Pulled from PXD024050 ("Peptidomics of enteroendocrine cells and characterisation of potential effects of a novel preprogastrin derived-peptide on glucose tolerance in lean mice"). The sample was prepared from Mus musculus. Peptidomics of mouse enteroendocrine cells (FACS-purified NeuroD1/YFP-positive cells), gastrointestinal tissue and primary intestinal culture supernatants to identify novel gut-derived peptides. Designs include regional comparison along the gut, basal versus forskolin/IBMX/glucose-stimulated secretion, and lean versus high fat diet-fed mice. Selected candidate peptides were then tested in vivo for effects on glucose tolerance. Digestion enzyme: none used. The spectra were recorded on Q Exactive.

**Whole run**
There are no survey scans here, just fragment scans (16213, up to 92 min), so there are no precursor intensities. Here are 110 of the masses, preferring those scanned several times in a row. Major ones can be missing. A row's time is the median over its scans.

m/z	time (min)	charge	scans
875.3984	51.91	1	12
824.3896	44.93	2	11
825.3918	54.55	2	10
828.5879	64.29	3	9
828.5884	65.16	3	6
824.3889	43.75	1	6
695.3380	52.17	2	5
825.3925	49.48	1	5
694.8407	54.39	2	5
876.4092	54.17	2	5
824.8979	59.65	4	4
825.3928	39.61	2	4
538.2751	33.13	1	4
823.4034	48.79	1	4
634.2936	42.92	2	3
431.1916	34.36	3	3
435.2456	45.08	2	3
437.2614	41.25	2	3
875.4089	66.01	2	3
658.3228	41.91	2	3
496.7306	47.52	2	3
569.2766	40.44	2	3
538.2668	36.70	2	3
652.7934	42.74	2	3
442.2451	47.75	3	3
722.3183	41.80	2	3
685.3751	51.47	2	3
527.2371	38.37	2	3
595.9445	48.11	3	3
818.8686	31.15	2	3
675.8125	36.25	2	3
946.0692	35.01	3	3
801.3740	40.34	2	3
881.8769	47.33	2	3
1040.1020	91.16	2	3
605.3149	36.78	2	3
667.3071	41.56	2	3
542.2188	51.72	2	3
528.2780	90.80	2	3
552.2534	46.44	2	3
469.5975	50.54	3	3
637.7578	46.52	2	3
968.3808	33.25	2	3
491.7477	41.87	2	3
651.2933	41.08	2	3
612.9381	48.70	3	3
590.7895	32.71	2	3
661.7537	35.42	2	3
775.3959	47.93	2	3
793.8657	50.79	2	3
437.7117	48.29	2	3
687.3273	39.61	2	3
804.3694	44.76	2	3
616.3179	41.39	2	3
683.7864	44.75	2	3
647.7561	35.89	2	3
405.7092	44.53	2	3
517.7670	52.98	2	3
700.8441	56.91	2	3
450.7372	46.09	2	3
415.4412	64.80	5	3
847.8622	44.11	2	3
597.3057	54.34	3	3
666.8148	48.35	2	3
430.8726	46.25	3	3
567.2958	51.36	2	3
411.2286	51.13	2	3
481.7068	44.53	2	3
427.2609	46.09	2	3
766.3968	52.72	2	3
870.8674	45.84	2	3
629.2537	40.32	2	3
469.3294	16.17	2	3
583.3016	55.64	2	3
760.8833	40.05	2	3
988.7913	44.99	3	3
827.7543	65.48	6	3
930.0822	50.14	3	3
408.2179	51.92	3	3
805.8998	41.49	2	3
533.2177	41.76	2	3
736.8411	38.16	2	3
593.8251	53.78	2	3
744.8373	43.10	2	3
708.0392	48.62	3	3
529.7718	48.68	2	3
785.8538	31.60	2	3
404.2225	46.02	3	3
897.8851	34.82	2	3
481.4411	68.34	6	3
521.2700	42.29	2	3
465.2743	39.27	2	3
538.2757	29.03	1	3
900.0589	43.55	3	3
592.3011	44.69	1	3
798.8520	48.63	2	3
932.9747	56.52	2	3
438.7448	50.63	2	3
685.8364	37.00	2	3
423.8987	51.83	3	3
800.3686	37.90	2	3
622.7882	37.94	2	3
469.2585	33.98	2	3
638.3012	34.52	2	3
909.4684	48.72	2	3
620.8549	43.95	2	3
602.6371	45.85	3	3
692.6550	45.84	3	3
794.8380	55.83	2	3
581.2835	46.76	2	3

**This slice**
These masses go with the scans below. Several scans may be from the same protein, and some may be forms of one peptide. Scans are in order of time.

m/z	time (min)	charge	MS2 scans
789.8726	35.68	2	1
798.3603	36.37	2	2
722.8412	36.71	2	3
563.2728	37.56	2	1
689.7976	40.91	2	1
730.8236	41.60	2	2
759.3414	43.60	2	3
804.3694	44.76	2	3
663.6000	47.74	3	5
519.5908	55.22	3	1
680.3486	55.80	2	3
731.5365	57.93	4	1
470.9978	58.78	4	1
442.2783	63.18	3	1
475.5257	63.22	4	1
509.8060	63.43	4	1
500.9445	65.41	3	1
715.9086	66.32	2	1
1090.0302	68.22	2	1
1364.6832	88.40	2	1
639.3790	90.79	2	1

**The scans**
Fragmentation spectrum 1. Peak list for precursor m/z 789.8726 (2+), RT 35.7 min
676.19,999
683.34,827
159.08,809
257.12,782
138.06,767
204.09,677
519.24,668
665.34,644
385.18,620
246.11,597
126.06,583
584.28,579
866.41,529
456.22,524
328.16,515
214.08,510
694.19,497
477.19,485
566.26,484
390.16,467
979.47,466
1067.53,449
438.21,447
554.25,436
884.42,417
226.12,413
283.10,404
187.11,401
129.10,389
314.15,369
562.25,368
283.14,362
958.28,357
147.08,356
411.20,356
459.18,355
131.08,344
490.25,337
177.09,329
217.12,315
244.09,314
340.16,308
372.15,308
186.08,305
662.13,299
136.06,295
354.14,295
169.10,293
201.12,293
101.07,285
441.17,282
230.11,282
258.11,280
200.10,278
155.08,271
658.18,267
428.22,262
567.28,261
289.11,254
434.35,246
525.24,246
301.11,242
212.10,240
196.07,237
Ions assigned: 101.07 = imm. Q | 159.08 = y2-H2O | 177.09 = y2 | 200.10 = b3 | 246.11 = y3-H2O | 257.12 = b4 | 328.16 = b5 | 385.18 = b6 | 390.16 = y5-H2O | 438.21 = b7-H2O | 456.22 = b7 | 477.19 = y6-H2O | 566.26 = b8-H2O | 584.28 = b8 | 665.34 = b9-H2O | 683.34 = b9 | 866.41 = b12-H2O | 884.42 = b12
Ranking:
* AAGGAGAQVGGSISSGSSAS	0.90
From: Prelamin-A/C (Lmna, P48678)

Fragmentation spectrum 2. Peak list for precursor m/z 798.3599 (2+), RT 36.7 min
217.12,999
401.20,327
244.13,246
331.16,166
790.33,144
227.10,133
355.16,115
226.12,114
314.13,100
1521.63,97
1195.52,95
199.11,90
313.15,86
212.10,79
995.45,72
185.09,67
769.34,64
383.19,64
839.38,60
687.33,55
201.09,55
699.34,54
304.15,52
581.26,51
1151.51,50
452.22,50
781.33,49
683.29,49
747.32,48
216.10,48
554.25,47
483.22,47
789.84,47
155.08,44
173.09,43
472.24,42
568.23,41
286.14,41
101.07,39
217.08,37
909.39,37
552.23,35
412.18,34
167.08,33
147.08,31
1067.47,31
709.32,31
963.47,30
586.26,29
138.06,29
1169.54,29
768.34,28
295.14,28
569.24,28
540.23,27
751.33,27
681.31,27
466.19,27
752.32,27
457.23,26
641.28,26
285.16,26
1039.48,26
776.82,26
Ions assigned: 101.07 = imm. Q | 167.08 = int(PS-H2O) | 173.09 = a2 | 185.09 = int(PS) | 199.11 = y2-H2O | 201.09 = b2 | 216.10 = int(GAS) | 217.12 = y2 | 226.12 = int(PQ) | 227.10 = int(EP) | 286.14 = y3-H2O | 304.15 = y3 | 313.15 = int(GAPS) | 355.16 = int(EPQ) | 383.19 = y4-H2O | 401.20 = y4 | 412.18 = int(PQEG) | 452.22 = int(PEPQ) | 472.24 = y5 | 483.22 = int(PQEGA) | 581.26 = int(PEPQE) | 687.33 = y8 | 781.33 = b7 | 909.39 = b9 | 1067.47 = b11 | 1169.54 = y13 | 1195.52 = b13
Ranking:
* AEPEPQEGASAGAPSPT	0.99
From: BTB/POZ domain-containing protein KCTD12 (Kctd12, Q6WVG3)

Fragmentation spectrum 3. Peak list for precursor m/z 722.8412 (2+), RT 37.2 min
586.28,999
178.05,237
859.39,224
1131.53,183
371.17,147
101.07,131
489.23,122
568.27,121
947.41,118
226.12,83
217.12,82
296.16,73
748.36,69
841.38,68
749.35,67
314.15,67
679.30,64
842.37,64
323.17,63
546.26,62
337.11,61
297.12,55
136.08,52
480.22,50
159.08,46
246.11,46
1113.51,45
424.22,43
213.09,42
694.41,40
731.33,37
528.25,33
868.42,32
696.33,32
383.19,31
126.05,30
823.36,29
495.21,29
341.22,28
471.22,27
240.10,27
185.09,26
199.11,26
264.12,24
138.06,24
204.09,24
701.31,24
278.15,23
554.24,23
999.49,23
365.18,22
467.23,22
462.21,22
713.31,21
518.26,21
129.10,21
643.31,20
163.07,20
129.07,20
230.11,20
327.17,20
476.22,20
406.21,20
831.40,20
Ions assigned: 101.07 = imm. Q | 136.08 = imm. Y | 159.08 = int(TG) | 163.07 = y2 | 199.11 = int(PT) | 226.12 = int(QP) | 230.11 = int(QT) | 246.11 = y3-H2O | 264.12 = y3 | 278.15 = int(PPT-H2O) | 296.16 = int(PPT) | 297.12 = b3-NH3 | 314.15 = b3 | 323.17 = int(QPP) | 327.17 = int(PQT) | 383.19 = int(PPTS) | 424.22 = int(QPPT) | 471.22 = y5-H2O | 489.23 = y5 | 546.26 = int(PPTSY) | 568.27 = y6-H2O | 586.28 = y6 | 643.31 = int(PPTSYP) | 679.30 = b7-NH3 | 696.33 = b7 | 731.33 = y7-H2O | 749.35 = y7 | 831.40 = a8 | 841.38 = b8-H2O | 842.37 = b8-NH3 | 859.39 = b8 | 1131.53 = y11
Ranking:
* GQQPPTSYPPQTGS	0.90
From: RNA-binding protein EWS (Ewsr1, Q61545)

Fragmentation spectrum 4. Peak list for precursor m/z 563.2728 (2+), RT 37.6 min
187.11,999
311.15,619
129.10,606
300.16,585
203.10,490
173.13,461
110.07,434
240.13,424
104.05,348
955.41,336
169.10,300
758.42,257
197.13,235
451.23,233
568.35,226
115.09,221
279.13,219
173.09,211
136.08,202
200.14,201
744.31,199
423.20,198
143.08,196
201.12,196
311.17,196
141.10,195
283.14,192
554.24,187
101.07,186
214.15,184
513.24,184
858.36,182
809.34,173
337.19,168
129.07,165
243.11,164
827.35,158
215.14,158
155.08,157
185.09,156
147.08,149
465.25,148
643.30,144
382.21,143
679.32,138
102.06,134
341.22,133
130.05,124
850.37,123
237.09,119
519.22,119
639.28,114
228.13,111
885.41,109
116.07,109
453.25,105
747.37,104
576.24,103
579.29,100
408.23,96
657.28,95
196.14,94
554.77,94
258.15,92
Ions assigned: 101.07 = imm. Q | 104.05 = imm. M | 115.09 = a2 | 143.08 = b2 | 237.09 = y2 | 240.13 = b3 | 311.17 = b4 | 408.23 = b5 | 519.22 = y5 | 576.24 = y6
Ranking:
* AAPAPAAGPGQMS	0.90
From: ATP synthase F(1) complex subunit delta, mitochondrial (Atp5f1d, Q9D3D9)

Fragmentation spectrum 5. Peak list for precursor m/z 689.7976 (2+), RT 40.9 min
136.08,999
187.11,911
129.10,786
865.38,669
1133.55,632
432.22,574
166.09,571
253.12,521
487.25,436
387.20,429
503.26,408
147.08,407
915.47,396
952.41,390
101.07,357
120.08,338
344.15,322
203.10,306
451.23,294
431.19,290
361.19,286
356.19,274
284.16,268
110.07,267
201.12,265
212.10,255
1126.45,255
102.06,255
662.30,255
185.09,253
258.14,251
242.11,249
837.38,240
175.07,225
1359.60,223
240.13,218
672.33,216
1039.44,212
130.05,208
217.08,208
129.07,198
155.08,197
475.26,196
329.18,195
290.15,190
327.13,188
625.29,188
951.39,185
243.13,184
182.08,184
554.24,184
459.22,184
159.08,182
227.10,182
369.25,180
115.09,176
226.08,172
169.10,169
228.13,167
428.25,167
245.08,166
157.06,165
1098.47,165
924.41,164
Ions assigned: 101.07 = imm. Q | 120.08 = imm. F | 136.08 = imm. Y | 166.09 = y1 | 253.12 = y2 | 837.38 = a8 | 865.38 = b8 | 952.41 = b9 | 1039.44 = b10
Ranking:
* DYRQSSGASSSSF	0.90
From: ATP-dependent RNA helicase DDX3X (Ddx3x, Q62167) (or a close relative)

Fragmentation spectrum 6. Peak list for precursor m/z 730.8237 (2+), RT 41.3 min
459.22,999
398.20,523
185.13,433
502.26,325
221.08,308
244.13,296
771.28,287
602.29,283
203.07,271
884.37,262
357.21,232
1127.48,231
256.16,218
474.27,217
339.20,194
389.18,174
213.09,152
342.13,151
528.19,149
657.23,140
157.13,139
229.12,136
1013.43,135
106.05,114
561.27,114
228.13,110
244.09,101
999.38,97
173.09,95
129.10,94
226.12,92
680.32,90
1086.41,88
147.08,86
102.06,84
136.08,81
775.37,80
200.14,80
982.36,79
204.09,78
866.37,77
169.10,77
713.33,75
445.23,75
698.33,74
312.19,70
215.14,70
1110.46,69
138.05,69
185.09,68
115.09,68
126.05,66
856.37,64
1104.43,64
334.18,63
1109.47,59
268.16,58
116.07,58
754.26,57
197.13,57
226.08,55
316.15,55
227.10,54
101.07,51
Ions assigned: 102.06 = imm. E | 106.05 = y1 | 157.13 = a2 | 185.13 = b2 | 203.07 = y2-H2O | 221.08 = y2 | 226.12 = int(AAT-H2O) | 244.13 = int(AAT) | 256.16 = b3 | 316.15 = y3-H2O | 339.20 = b4-H2O | 342.13 = int(PDE) | 357.21 = b4 | 528.19 = int(PDEGE) | 657.23 = int(PDEGEE) | 680.32 = b7-H2O | 698.33 = b7 | 1013.43 = b10 | 1086.41 = y10-H2O | 1104.43 = y10 | 1109.47 = b11-H2O | 1110.46 = b11-NH3 | 1127.48 = b11
Ranking:
* IAATPDEGEENLDS	0.99
From: Microsomal triglyceride transfer protein large subunit (Mttp, O08601)

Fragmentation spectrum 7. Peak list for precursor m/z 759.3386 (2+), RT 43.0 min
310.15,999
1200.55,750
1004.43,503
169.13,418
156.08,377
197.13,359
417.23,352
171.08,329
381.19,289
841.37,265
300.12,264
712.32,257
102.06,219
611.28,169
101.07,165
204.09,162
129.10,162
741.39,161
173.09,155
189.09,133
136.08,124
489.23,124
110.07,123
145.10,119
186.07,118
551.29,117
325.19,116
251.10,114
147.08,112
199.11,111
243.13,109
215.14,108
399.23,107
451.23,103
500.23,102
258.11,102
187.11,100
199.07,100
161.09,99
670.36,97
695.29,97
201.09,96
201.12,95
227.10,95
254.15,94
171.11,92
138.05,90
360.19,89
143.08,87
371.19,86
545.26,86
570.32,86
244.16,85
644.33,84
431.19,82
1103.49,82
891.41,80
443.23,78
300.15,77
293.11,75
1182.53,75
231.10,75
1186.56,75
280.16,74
Ions assigned: 102.06 = imm. E | 110.07 = imm. H | 136.08 = imm. Y | 156.08 = y1 | 161.09 = a2 | 169.13 = int(PV-CO) | 171.08 = b2-H2O | 173.09 = int(EA-CO) | 189.09 = b2 | 197.13 = int(PV) | 199.11 = int(EP-CO) | 201.09 = int(EA) | 227.10 = int(EP) | 231.10 = int(ET) | 293.11 = int(YE) | 300.12 = b3-H2O | 310.15 = y3 | 360.19 = int(PVY) | 381.19 = y4 | 489.23 = int(EPVY) | 611.28 = y6 | 712.32 = y7 | 841.37 = y8 | 1004.43 = y9 | 1182.53 = y11-H2O | 1200.55 = y11
Ranking:
* TSEPVYETTEAPGH	0.99
From: Src substrate cortactin (Cttn, Q60598)

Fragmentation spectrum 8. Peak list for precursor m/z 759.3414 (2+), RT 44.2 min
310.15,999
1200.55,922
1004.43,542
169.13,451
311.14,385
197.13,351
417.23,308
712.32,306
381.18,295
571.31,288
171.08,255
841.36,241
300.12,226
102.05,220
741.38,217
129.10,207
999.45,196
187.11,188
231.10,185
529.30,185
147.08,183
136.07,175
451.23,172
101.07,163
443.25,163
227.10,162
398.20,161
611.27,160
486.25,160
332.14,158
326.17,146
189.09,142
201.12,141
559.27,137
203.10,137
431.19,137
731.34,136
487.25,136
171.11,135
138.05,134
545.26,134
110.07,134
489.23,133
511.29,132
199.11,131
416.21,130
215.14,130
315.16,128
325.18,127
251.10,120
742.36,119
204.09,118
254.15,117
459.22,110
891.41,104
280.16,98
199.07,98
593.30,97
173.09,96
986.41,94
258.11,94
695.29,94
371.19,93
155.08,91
Same precursor as scan 7. The peaks in common include that scan's b2, y3, y4, y6, y7, y8, y9 and y11.
Ions assigned: 102.05 = imm. E | 110.07 = imm. H | 136.07 = imm. Y | 171.08 = b2-H2O | 189.09 = b2 | 300.12 = b3-H2O | 310.15 = y3 | 326.17 = int(EPV) | 332.14 = int(ETT) | 381.18 = y4 | 489.23 = int(EPVY) | 611.27 = y6 | 712.32 = y7 | 841.36 = y8 | 986.41 = y9-H2O | 1004.43 = y9 | 1200.55 = y11
Ranking:
* TSEPVYETTEAPGH	0.99
From: Src substrate cortactin (Cttn, Q60598)

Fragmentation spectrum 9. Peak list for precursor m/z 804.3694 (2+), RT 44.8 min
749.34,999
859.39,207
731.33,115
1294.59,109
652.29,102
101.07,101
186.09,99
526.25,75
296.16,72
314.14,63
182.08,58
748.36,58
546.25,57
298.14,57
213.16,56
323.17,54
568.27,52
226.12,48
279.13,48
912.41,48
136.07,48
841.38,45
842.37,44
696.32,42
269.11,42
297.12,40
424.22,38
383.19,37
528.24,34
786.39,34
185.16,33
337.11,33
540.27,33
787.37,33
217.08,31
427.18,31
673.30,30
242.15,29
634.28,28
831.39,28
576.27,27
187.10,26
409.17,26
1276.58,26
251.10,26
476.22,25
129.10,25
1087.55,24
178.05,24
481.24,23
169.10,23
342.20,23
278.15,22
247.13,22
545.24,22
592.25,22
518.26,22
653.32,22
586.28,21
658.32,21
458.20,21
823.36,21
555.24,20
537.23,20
Against scan 3, this peptide measures about 163.06 Da heavier. Recurring here: that scan's b3, b7 and b8. Moved by the same mass: scan 3's y3 to 427.18 (y4 here), y5 to 652.29 (y6 here), y6 to 749.34 (y7 here), y7 to 912.41 (y8 here), y11 to 1294.59 (y12 here).
Ions assigned: 136.07 = imm. Y | 182.08 = y1 | 186.09 = b2 | 226.12 = int(QP) | 251.10 = y2-H2O | 269.11 = y2 | 278.15 = int(PPT-H2O) | 296.16 = int(PPT) | 297.12 = b3-NH3 | 314.14 = b3 | 323.17 = int(QPP) | 383.19 = int(PPTS) | 409.17 = y4-H2O | 424.22 = int(QPPT) | 427.18 = y4 | 481.24 = int(PPQTG) | 537.23 = y5-H2O | 546.25 = int(PPTSY) | 555.24 = y5 | 568.27 = int(PPQTGS) | 634.28 = y6-H2O | 652.29 = y6 | 696.32 = b7 | 731.33 = y7-H2O | 749.34 = y7 | 831.39 = a8 | 841.38 = b8-H2O | 842.37 = b8-NH3 | 859.39 = b8 | 912.41 = y8 | 1276.58 = y12-H2O | 1294.59 = y12
Ranking:
* GQQPPTSYPPQTGSY	0.99
From: RNA-binding protein EWS (Ewsr1, Q61545)

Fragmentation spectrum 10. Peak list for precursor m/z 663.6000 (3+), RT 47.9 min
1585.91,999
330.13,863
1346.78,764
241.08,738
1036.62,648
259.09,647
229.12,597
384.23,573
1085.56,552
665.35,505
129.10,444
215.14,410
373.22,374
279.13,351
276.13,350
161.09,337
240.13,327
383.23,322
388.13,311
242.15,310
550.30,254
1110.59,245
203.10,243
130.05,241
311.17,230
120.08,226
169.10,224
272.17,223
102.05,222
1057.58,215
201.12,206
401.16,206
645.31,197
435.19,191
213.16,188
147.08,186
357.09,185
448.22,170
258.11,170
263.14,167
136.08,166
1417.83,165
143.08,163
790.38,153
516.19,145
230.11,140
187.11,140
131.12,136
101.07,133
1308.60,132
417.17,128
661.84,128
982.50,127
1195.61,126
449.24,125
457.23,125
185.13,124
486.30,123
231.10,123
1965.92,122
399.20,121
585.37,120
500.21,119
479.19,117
Ions assigned: none
Ranking: no confident match

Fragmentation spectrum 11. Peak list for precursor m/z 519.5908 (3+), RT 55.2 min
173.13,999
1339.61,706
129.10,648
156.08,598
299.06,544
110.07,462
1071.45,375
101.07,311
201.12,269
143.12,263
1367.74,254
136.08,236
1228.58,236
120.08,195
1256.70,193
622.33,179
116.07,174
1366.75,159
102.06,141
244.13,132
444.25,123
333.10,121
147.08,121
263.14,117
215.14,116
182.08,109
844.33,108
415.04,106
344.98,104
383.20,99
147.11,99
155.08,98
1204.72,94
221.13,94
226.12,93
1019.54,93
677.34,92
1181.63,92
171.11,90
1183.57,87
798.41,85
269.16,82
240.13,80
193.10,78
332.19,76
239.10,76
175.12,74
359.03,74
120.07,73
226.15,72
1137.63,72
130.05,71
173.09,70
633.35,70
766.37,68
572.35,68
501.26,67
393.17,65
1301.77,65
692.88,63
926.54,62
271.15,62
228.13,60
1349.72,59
Ions assigned: 101.07 = imm. Q | 102.06 = imm. E | 110.07 = imm. H | 156.08 = y1 | 173.13 = a2 | 201.12 = b2 | 240.13 = y4-NH3++ | 269.16 = y2 | 383.20 = y3 | 1228.58 = y11 | 1339.61 = y12-NH3
Ranking:
* TVQGSGHQEHINIH	0.90
From: Src substrate cortactin (Cttn, Q60598)

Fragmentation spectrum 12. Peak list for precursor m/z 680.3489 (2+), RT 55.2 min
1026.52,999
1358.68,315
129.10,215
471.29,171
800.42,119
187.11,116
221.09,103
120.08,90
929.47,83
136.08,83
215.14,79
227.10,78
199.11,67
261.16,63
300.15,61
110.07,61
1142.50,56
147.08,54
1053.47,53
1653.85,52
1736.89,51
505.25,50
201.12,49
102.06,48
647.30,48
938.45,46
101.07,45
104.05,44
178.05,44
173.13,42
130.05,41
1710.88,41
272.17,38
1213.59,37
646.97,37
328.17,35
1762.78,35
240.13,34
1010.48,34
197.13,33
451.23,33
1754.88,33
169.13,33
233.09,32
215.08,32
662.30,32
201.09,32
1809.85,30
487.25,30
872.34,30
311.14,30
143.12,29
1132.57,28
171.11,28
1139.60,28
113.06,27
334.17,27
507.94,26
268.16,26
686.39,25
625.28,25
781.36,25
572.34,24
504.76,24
Ions assigned: 102.06 = imm. E | 129.10 = y1-H2O | 136.08 = imm. Y | 143.12 = int(GI-CO) | 171.11 = int(GI) | 187.11 = y2-NH3 | 199.11 = int(TP) | 221.09 = b2 | 227.10 = int(PE) | 261.16 = y3 | 268.16 = int(GIP) | 334.17 = b3 | 471.29 = y5 | 504.76 = y10-H2O++ | 505.25 = y10-NH3++ | 572.34 = y6 | 686.39 = y7 | 800.42 = y8 | 929.47 = y9 | 1026.52 = y10 | 1139.60 = y11 | 1213.59 = b12
Ranking:
* YGIPENNTPLGGK	0.99
From: Paxillin (Pxn, Q8VI36)

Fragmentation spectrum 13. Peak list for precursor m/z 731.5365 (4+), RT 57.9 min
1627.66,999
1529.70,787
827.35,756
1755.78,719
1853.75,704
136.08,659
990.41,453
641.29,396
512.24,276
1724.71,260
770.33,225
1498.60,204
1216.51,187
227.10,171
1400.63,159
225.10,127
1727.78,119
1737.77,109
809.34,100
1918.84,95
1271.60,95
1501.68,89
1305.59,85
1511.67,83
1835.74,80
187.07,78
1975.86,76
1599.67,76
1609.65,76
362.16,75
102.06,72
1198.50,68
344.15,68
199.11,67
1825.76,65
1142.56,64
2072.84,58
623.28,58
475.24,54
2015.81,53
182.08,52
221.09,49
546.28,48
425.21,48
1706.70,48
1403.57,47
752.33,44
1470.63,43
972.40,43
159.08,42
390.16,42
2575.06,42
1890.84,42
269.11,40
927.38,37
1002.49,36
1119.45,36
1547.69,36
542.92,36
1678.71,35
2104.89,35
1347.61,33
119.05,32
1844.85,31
Ions assigned: none
Ranking: no reliable match

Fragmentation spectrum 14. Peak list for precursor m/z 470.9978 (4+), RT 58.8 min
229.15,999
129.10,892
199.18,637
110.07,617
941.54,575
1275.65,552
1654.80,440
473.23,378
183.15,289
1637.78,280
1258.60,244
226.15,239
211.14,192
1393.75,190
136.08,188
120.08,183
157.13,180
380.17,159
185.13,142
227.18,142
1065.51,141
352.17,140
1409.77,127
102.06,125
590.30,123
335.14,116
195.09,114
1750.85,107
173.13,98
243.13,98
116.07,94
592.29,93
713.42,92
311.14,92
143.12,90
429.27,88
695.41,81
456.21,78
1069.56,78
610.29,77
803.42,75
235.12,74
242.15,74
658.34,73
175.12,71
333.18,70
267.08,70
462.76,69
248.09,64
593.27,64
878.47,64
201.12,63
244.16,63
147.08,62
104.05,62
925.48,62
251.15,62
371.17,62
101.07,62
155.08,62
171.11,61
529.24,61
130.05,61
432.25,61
Ions assigned: 110.07 = imm. H | 199.18 = a2 | 227.18 = b2 | 248.09 = y2 | 380.17 = int(ANGH) | 456.21 = y4-NH3 | 473.23 = y4 | 592.29 = y5-H2O | 593.27 = y5-NH3 | 610.29 = y5 | 1065.51 = y9 | 1258.60 = y11-NH3 | 1275.65 = y11 | 1637.78 = y15-NH3 | 1654.80 = y15 | 1750.85 = y16-NH3
Ranking:
* LLANGHPILNNNHPKND	0.90
From: Ceramide synthase 2 (Cers2, Q924Z4)

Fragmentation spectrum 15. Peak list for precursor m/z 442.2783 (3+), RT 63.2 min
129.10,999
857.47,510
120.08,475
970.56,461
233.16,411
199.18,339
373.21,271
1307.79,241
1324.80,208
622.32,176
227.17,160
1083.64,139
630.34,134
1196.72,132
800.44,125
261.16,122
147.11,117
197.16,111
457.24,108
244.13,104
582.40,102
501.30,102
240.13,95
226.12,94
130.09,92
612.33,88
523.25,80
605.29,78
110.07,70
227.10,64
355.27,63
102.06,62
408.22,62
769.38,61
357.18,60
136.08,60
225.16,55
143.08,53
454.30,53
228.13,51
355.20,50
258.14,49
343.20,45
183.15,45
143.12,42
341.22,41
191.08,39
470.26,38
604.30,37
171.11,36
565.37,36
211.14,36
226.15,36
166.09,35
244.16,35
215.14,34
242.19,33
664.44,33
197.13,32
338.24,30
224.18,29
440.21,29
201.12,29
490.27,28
Ions assigned: 102.06 = imm. E | 129.10 = y1-H2O | 130.09 = y1-NH3 | 147.11 = y1 | 224.18 = b2-H2O | 225.16 = b2-NH3 | 228.13 = int(LGG) | 242.19 = b2 | 258.14 = y2-H2O | 338.24 = b3-NH3 | 341.22 = int(ILGG) | 355.20 = y3-H2O | 355.27 = b3 | 357.18 = int(GGLE) | 373.21 = y3 | 501.30 = y4 | 565.37 = b6-NH3 | 582.40 = b6 | 612.33 = y5-H2O | 630.34 = y5 | 800.44 = y7 | 857.47 = y8 | 970.56 = y9 | 1083.64 = y10 | 1196.72 = y11
Ranking:
* KLILGGLEKPEK	0.99
From: Microsomal triglyceride transfer protein large subunit (Mttp, O08601)

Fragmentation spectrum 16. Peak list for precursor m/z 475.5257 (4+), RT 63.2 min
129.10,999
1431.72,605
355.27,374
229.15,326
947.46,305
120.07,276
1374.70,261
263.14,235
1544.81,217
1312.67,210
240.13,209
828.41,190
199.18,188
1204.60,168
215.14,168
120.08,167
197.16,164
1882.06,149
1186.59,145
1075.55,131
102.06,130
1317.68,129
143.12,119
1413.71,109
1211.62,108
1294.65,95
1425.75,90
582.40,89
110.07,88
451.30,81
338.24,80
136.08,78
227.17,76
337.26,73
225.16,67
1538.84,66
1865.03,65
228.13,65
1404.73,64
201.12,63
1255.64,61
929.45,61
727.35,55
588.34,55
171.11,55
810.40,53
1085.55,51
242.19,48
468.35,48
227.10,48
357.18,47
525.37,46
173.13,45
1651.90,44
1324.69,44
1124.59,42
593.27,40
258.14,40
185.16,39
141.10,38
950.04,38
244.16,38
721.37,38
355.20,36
Compared with scan 15, the neutral mass is about 574.26 Da heavier. Recurring here: scan 15's b2, b3 and b6. Moved by the same mass: scan 15's y1 to 721.37 (y6 here), y3 to 947.46 (y8 here), y4 to 1075.55 (y9 here), y5 to 1204.60 (y10 here), y7 to 1374.70 (y12 here).
Ions assigned: 102.06 = y1-H2O | 120.07 = y1 | 143.12 = int(LG-CO) | 171.11 = int(LG) | 199.18 = int(LI-CO) | 225.16 = b2-NH3 | 227.10 = int(PE) | 227.17 = int(LI) | 228.13 = int(LGG) | 240.13 = int(EK-H2O) | 242.19 = b2 | 258.14 = int(EK) | 337.26 = b3-H2O | 338.24 = b3-NH3 | 355.27 = b3 | 357.18 = int(GGLE) | 468.35 = b4 | 525.37 = b5 | 582.40 = b6 | 593.27 = y5 | 721.37 = y6 | 727.35 = int(PEKKED) | 929.45 = y8-H2O | 947.46 = y8 | 950.04 = p++ | 1075.55 = y9 | 1186.59 = y10-H2O | 1204.60 = y10 | 1317.68 = y11 | 1374.70 = y12 | 1413.71 = y13-H2O | 1431.72 = y13 | 1544.81 = y14
Ranking:
* KLILGGLEKPEKKEDTT	0.99
From: Microsomal triglyceride transfer protein large subunit (Mttp, O08601)

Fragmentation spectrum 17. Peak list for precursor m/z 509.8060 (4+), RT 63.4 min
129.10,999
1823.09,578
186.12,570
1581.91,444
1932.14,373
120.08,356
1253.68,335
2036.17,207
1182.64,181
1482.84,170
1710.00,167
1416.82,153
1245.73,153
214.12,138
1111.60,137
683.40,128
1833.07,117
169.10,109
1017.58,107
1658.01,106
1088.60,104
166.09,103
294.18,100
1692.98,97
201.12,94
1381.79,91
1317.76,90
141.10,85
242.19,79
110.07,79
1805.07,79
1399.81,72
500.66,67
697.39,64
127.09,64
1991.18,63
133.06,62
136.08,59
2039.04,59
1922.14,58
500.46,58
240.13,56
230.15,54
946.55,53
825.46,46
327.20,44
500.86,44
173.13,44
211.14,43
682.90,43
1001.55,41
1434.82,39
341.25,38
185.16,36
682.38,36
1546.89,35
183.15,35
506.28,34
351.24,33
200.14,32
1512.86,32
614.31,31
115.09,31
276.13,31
Ions assigned: 120.08 = imm. F | 166.09 = y1 | 173.13 = int(VT-CO) | 186.12 = a2 | 200.14 = int(KA) | 201.12 = int(VT) | 214.12 = b2 | 230.15 = int(TK) | 242.19 = int(LK) | 276.13 = int(QF) | 294.18 = y2 | 327.20 = b3 | 341.25 = int(VLK) | 682.38 = y12-H2O++ | 825.46 = y6 | 1182.64 = y10 | 1253.68 = y11 | 1381.79 = y12 | 1482.84 = y13 | 1581.91 = y14 | 1692.98 = y15-NH3 | 1710.00 = y15 | 1805.07 = y16-H2O | 1823.09 = y16 | 1922.14 = y17
Ranking:
* NVLKVTKAAGTKKQFQKF	0.99
From: Small ribosomal subunit protein uS17 (Rps11, P62281)

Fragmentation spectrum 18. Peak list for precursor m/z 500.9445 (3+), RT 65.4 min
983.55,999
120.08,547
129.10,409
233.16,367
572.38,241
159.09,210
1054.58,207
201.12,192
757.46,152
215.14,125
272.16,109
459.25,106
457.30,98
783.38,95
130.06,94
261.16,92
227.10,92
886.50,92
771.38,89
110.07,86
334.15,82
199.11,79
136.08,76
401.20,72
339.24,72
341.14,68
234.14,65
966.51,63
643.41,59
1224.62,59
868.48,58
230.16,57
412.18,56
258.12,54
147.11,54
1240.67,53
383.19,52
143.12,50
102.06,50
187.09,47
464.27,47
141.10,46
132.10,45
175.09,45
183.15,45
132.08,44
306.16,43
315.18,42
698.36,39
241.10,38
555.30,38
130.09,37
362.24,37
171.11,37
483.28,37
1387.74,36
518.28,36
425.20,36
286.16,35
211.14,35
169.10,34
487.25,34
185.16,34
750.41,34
Ions assigned: 102.06 = imm. E | 120.08 = imm. F | 129.10 = y1-H2O | 130.09 = y1-NH3 | 141.10 = int(AP-CO) | 147.11 = y1 | 159.09 = imm. W | 169.10 = int(AP) | 183.15 = int(PL-CO) | 199.11 = int(PE-CO) | 211.14 = int(PL) | 227.10 = int(PE) | 233.16 = a2 | 234.14 = y2 | 258.12 = int(WA) | 261.16 = b2 | 306.16 = int(FW-CO) | 334.15 = int(FW) | 339.24 = int(PLK) | 362.24 = y3 | 412.18 = int(APEN) | 483.28 = y9-H2O++ | 518.28 = b4 | 572.38 = y5 | 643.41 = y6 | 757.46 = y7 | 868.48 = y8-H2O | 886.50 = y8 | 983.55 = y9 | 1054.58 = y10 | 1240.67 = y11 | 1387.74 = y12
Ranking:
* IFWAPENAPLKSK	0.99
From: Cofilin-1 (Cfl1, P18760)

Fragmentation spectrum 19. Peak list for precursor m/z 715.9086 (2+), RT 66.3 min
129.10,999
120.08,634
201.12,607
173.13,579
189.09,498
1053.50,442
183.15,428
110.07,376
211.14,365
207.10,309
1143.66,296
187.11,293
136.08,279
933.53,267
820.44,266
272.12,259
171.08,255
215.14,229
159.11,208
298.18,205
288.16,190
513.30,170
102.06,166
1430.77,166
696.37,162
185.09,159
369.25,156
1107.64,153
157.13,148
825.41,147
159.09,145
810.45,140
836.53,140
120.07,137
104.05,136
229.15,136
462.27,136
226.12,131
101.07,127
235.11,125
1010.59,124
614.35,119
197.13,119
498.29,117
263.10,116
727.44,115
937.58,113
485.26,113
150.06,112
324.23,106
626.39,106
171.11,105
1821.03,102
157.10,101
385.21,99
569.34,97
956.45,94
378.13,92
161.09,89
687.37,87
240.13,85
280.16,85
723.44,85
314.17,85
Ions assigned: 102.06 = y1-H2O | 120.07 = y1 | 173.13 = a2 | 189.09 = y2-H2O | 201.12 = b2 | 207.10 = y2 | 280.16 = int(LSP-H2O) | 288.16 = b3 | 298.18 = int(LSP) | 324.23 = int(PII) | 385.21 = b4 | 498.29 = b5 | 820.44 = y8 | 933.53 = y9 | 1010.59 = b10 | 1143.66 = y11
Ranking:
* SLSPIIGKDVLTST	0.99
From: Band 4.1-like protein 1 (Epb41l1, Q9Z2H5)

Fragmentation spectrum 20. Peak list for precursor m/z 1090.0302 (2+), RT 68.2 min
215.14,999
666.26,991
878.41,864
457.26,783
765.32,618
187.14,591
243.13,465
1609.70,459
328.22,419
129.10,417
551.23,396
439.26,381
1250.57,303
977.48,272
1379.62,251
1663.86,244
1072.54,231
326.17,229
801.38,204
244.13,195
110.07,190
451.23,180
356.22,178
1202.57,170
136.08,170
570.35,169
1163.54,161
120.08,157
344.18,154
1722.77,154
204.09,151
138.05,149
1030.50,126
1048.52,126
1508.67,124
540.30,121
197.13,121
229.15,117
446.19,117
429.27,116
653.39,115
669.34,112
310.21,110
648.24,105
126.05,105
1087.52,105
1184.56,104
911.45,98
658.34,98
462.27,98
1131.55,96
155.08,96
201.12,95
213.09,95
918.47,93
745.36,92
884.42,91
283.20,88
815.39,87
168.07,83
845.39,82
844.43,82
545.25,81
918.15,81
Ions assigned: 187.14 = a2 | 197.13 = b2-H2O | 215.14 = b2 | 243.13 = int(LE) | 244.13 = int(DK) | 310.21 = b3-H2O | 326.17 = int(EIT-H2O) | 328.22 = b3 | 344.18 = int(EIT) | 356.22 = int(LLE) | 429.27 = a4 | 439.26 = b4-H2O | 446.19 = int(DKSD) | 457.26 = b4 | 551.23 = y5 | 570.35 = b5 | 648.24 = y6-H2O | 653.39 = b6-H2O | 666.26 = y6 | 765.32 = y7 | 878.41 = y8 | 977.48 = y9 | 1030.50 = y10-H2O | 1048.52 = y10 | 1131.55 = b10 | 1163.54 = y11 | 1184.56 = b11-H2O | 1202.57 = b11 | 1250.57 = y12 | 1379.62 = y13 | 1508.67 = y14 | 1609.70 = y15 | 1722.77 = y16
Ranking:
* TLLEITEESDAVLVDKSDSD	0.99
From: Caveolae-associated protein 1 (Cavin1, O54724)

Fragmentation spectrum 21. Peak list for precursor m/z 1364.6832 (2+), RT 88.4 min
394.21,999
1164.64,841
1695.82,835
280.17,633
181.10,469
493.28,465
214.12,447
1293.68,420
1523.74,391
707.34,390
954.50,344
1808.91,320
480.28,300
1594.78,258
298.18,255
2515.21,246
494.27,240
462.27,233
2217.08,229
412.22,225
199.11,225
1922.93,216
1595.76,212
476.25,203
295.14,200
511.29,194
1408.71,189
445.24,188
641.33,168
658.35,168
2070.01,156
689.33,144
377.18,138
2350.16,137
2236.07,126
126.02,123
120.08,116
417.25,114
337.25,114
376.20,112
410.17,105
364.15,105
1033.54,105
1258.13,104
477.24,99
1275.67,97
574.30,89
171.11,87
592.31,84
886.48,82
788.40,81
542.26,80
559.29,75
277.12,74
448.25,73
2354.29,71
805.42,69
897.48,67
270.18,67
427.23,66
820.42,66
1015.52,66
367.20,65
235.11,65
Ions assigned: 120.08 = imm. F | 171.11 = int(LG) | 181.10 = int(PT-H2O) | 199.11 = int(PT) | 214.12 = b2 | 235.11 = int(SF) | 277.12 = int(FE) | 280.17 = int(PTV-H2O) | 298.18 = int(PTV) | 364.15 = int(SFE) | 394.21 = b4-H2O | 410.17 = int(FFD) | 412.22 = b4 | 445.24 = int(PTVF) | 493.28 = b5-H2O | 511.29 = b5 | 592.31 = int(PTVFF) | 641.33 = b6-NH3 | 658.35 = b6 | 707.34 = int(PTVFFD) | 788.40 = b7-NH3 | 805.42 = b7 | 897.48 = y7 | 954.50 = y8 | 1015.52 = b9-H2O | 1033.54 = b9 | 1164.64 = y10 | 1258.13 = y22++ | 1275.67 = y11-H2O | 1293.68 = y11 | 1408.71 = y12 | 1523.74 = y13 | 1594.78 = y14 | 1695.82 = y15 | 1808.91 = y16 | 2070.01 = b19-NH3 | 2515.21 = y22
Ranking:
* VNPTVFFDITADDEPLGRVSFELF	0.98
From: Peptidyl-prolyl cis-trans isomerase A (Ppia, P17742)

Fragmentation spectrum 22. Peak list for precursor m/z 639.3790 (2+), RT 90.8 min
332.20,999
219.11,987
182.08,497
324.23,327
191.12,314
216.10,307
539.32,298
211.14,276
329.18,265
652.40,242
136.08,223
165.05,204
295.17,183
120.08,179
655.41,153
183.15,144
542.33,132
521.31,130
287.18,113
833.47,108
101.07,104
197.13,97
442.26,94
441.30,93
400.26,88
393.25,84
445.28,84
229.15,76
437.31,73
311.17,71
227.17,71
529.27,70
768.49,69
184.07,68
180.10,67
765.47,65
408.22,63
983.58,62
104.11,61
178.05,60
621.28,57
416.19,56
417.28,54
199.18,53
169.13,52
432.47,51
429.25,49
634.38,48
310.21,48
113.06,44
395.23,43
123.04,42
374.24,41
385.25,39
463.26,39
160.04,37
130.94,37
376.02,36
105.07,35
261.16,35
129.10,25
Ions assigned: 101.07 = imm. Q | 120.08 = imm. F | 136.08 = imm. Y | 182.08 = y1 | 183.15 = int(LP-CO) | 191.12 = a2 | 199.18 = int(LL-CO) | 211.14 = int(LP) | 216.10 = int(SQ) | 219.11 = b2 | 227.17 = int(LL) | 261.16 = int(FL) | 295.17 = y2 | 311.17 = int(LSQ-H2O) | 324.23 = int(LLP) | 329.18 = int(LSQ) | 332.20 = b3 | 374.24 = int(FLL) | 417.28 = a4 | 437.31 = int(LLPI) | 442.26 = int(ILSQ) | 445.28 = b4 | 539.32 = int(PILSQ) | 542.33 = b5 | 652.40 = int(PILSQI) | 655.41 = b6 | 768.49 = b7 | 833.47 = y7 | 983.58 = b9
Ranking:
* AFLLPILSQIY	0.98
From: ATP-dependent RNA helicase DDX3X (Ddx3x, Q62167) (or a close relative)

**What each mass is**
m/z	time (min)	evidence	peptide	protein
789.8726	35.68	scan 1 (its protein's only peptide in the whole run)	AAGGAGAQVGGSISSGSSAS	Lmna (rests on one peptide)
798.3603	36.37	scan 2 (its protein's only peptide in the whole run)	AEPEPQEGASAGAPSPT	Kctd12 (rests on one peptide)
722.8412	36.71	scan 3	GQQPPTSYPPQTGS	Ewsr1
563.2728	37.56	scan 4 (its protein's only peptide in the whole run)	AAPAPAAGPGQMS	Atp5f1d (rests on one peptide)
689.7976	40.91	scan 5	DYRQSSGASSSSF	Ddx3x (or a close relative)
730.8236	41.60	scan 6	IAATPDEGEENLDS	Mttp
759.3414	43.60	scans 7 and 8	TSEPVYETTEAPGH	Cttn
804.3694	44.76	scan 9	GQQPPTSYPPQTGSY	Ewsr1
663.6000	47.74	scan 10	unlabelled	-
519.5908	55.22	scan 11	TVQGSGHQEHINIH	Cttn
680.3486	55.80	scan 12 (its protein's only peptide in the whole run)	YGIPENNTPLGGK	Pxn (rests on one peptide)
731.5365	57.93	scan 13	unlabelled	-
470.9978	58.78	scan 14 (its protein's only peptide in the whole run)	LLANGHPILNNNHPKND	Cers2 (rests on one peptide)
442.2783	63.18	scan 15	KLILGGLEKPEK	Mttp
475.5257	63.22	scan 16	KLILGGLEKPEKKEDTT	Mttp
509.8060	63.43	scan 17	NVLKVTKAAGTKKQFQKF	Rps11
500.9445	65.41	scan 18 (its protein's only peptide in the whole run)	IFWAPENAPLKSK	Cfl1 (rests on one peptide)
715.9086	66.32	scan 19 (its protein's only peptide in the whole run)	SLSPIIGKDVLTST	Epb41l1 (rests on one peptide)
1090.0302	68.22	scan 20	TLLEITEESDAVLVDKSDSD	Cavin1
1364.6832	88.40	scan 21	VNPTVFFDITADDEPLGRVSFELF	Ppia
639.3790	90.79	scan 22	AFLLPILSQIY	Ddx3x (or a close relative)

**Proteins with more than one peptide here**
- Scans 3 and 9: 2 peptides of RNA-binding protein EWS (Ewsr1, Q61545). These scans cover residues 233-247 of its 655 residues.
- Scans 5 and 22: 2 peptides of ATP-dependent RNA helicase DDX3X (Ddx3x, Q62167). These scans cover residues 233-243 and 601-613 of its 662 residues. Each could also come from a close relative.
- Scans 6, 15 and 16: 3 peptides of Microsomal triglyceride transfer protein large subunit (Mttp, O08601). These scans cover residues 455-471 and 674-687 of its 894 residues.
- Scans 7, 8 and 11: 2 peptides of Src substrate cortactin (Cttn, Q60598). These scans cover residues 43-56 and 461-474 of its 546 residues.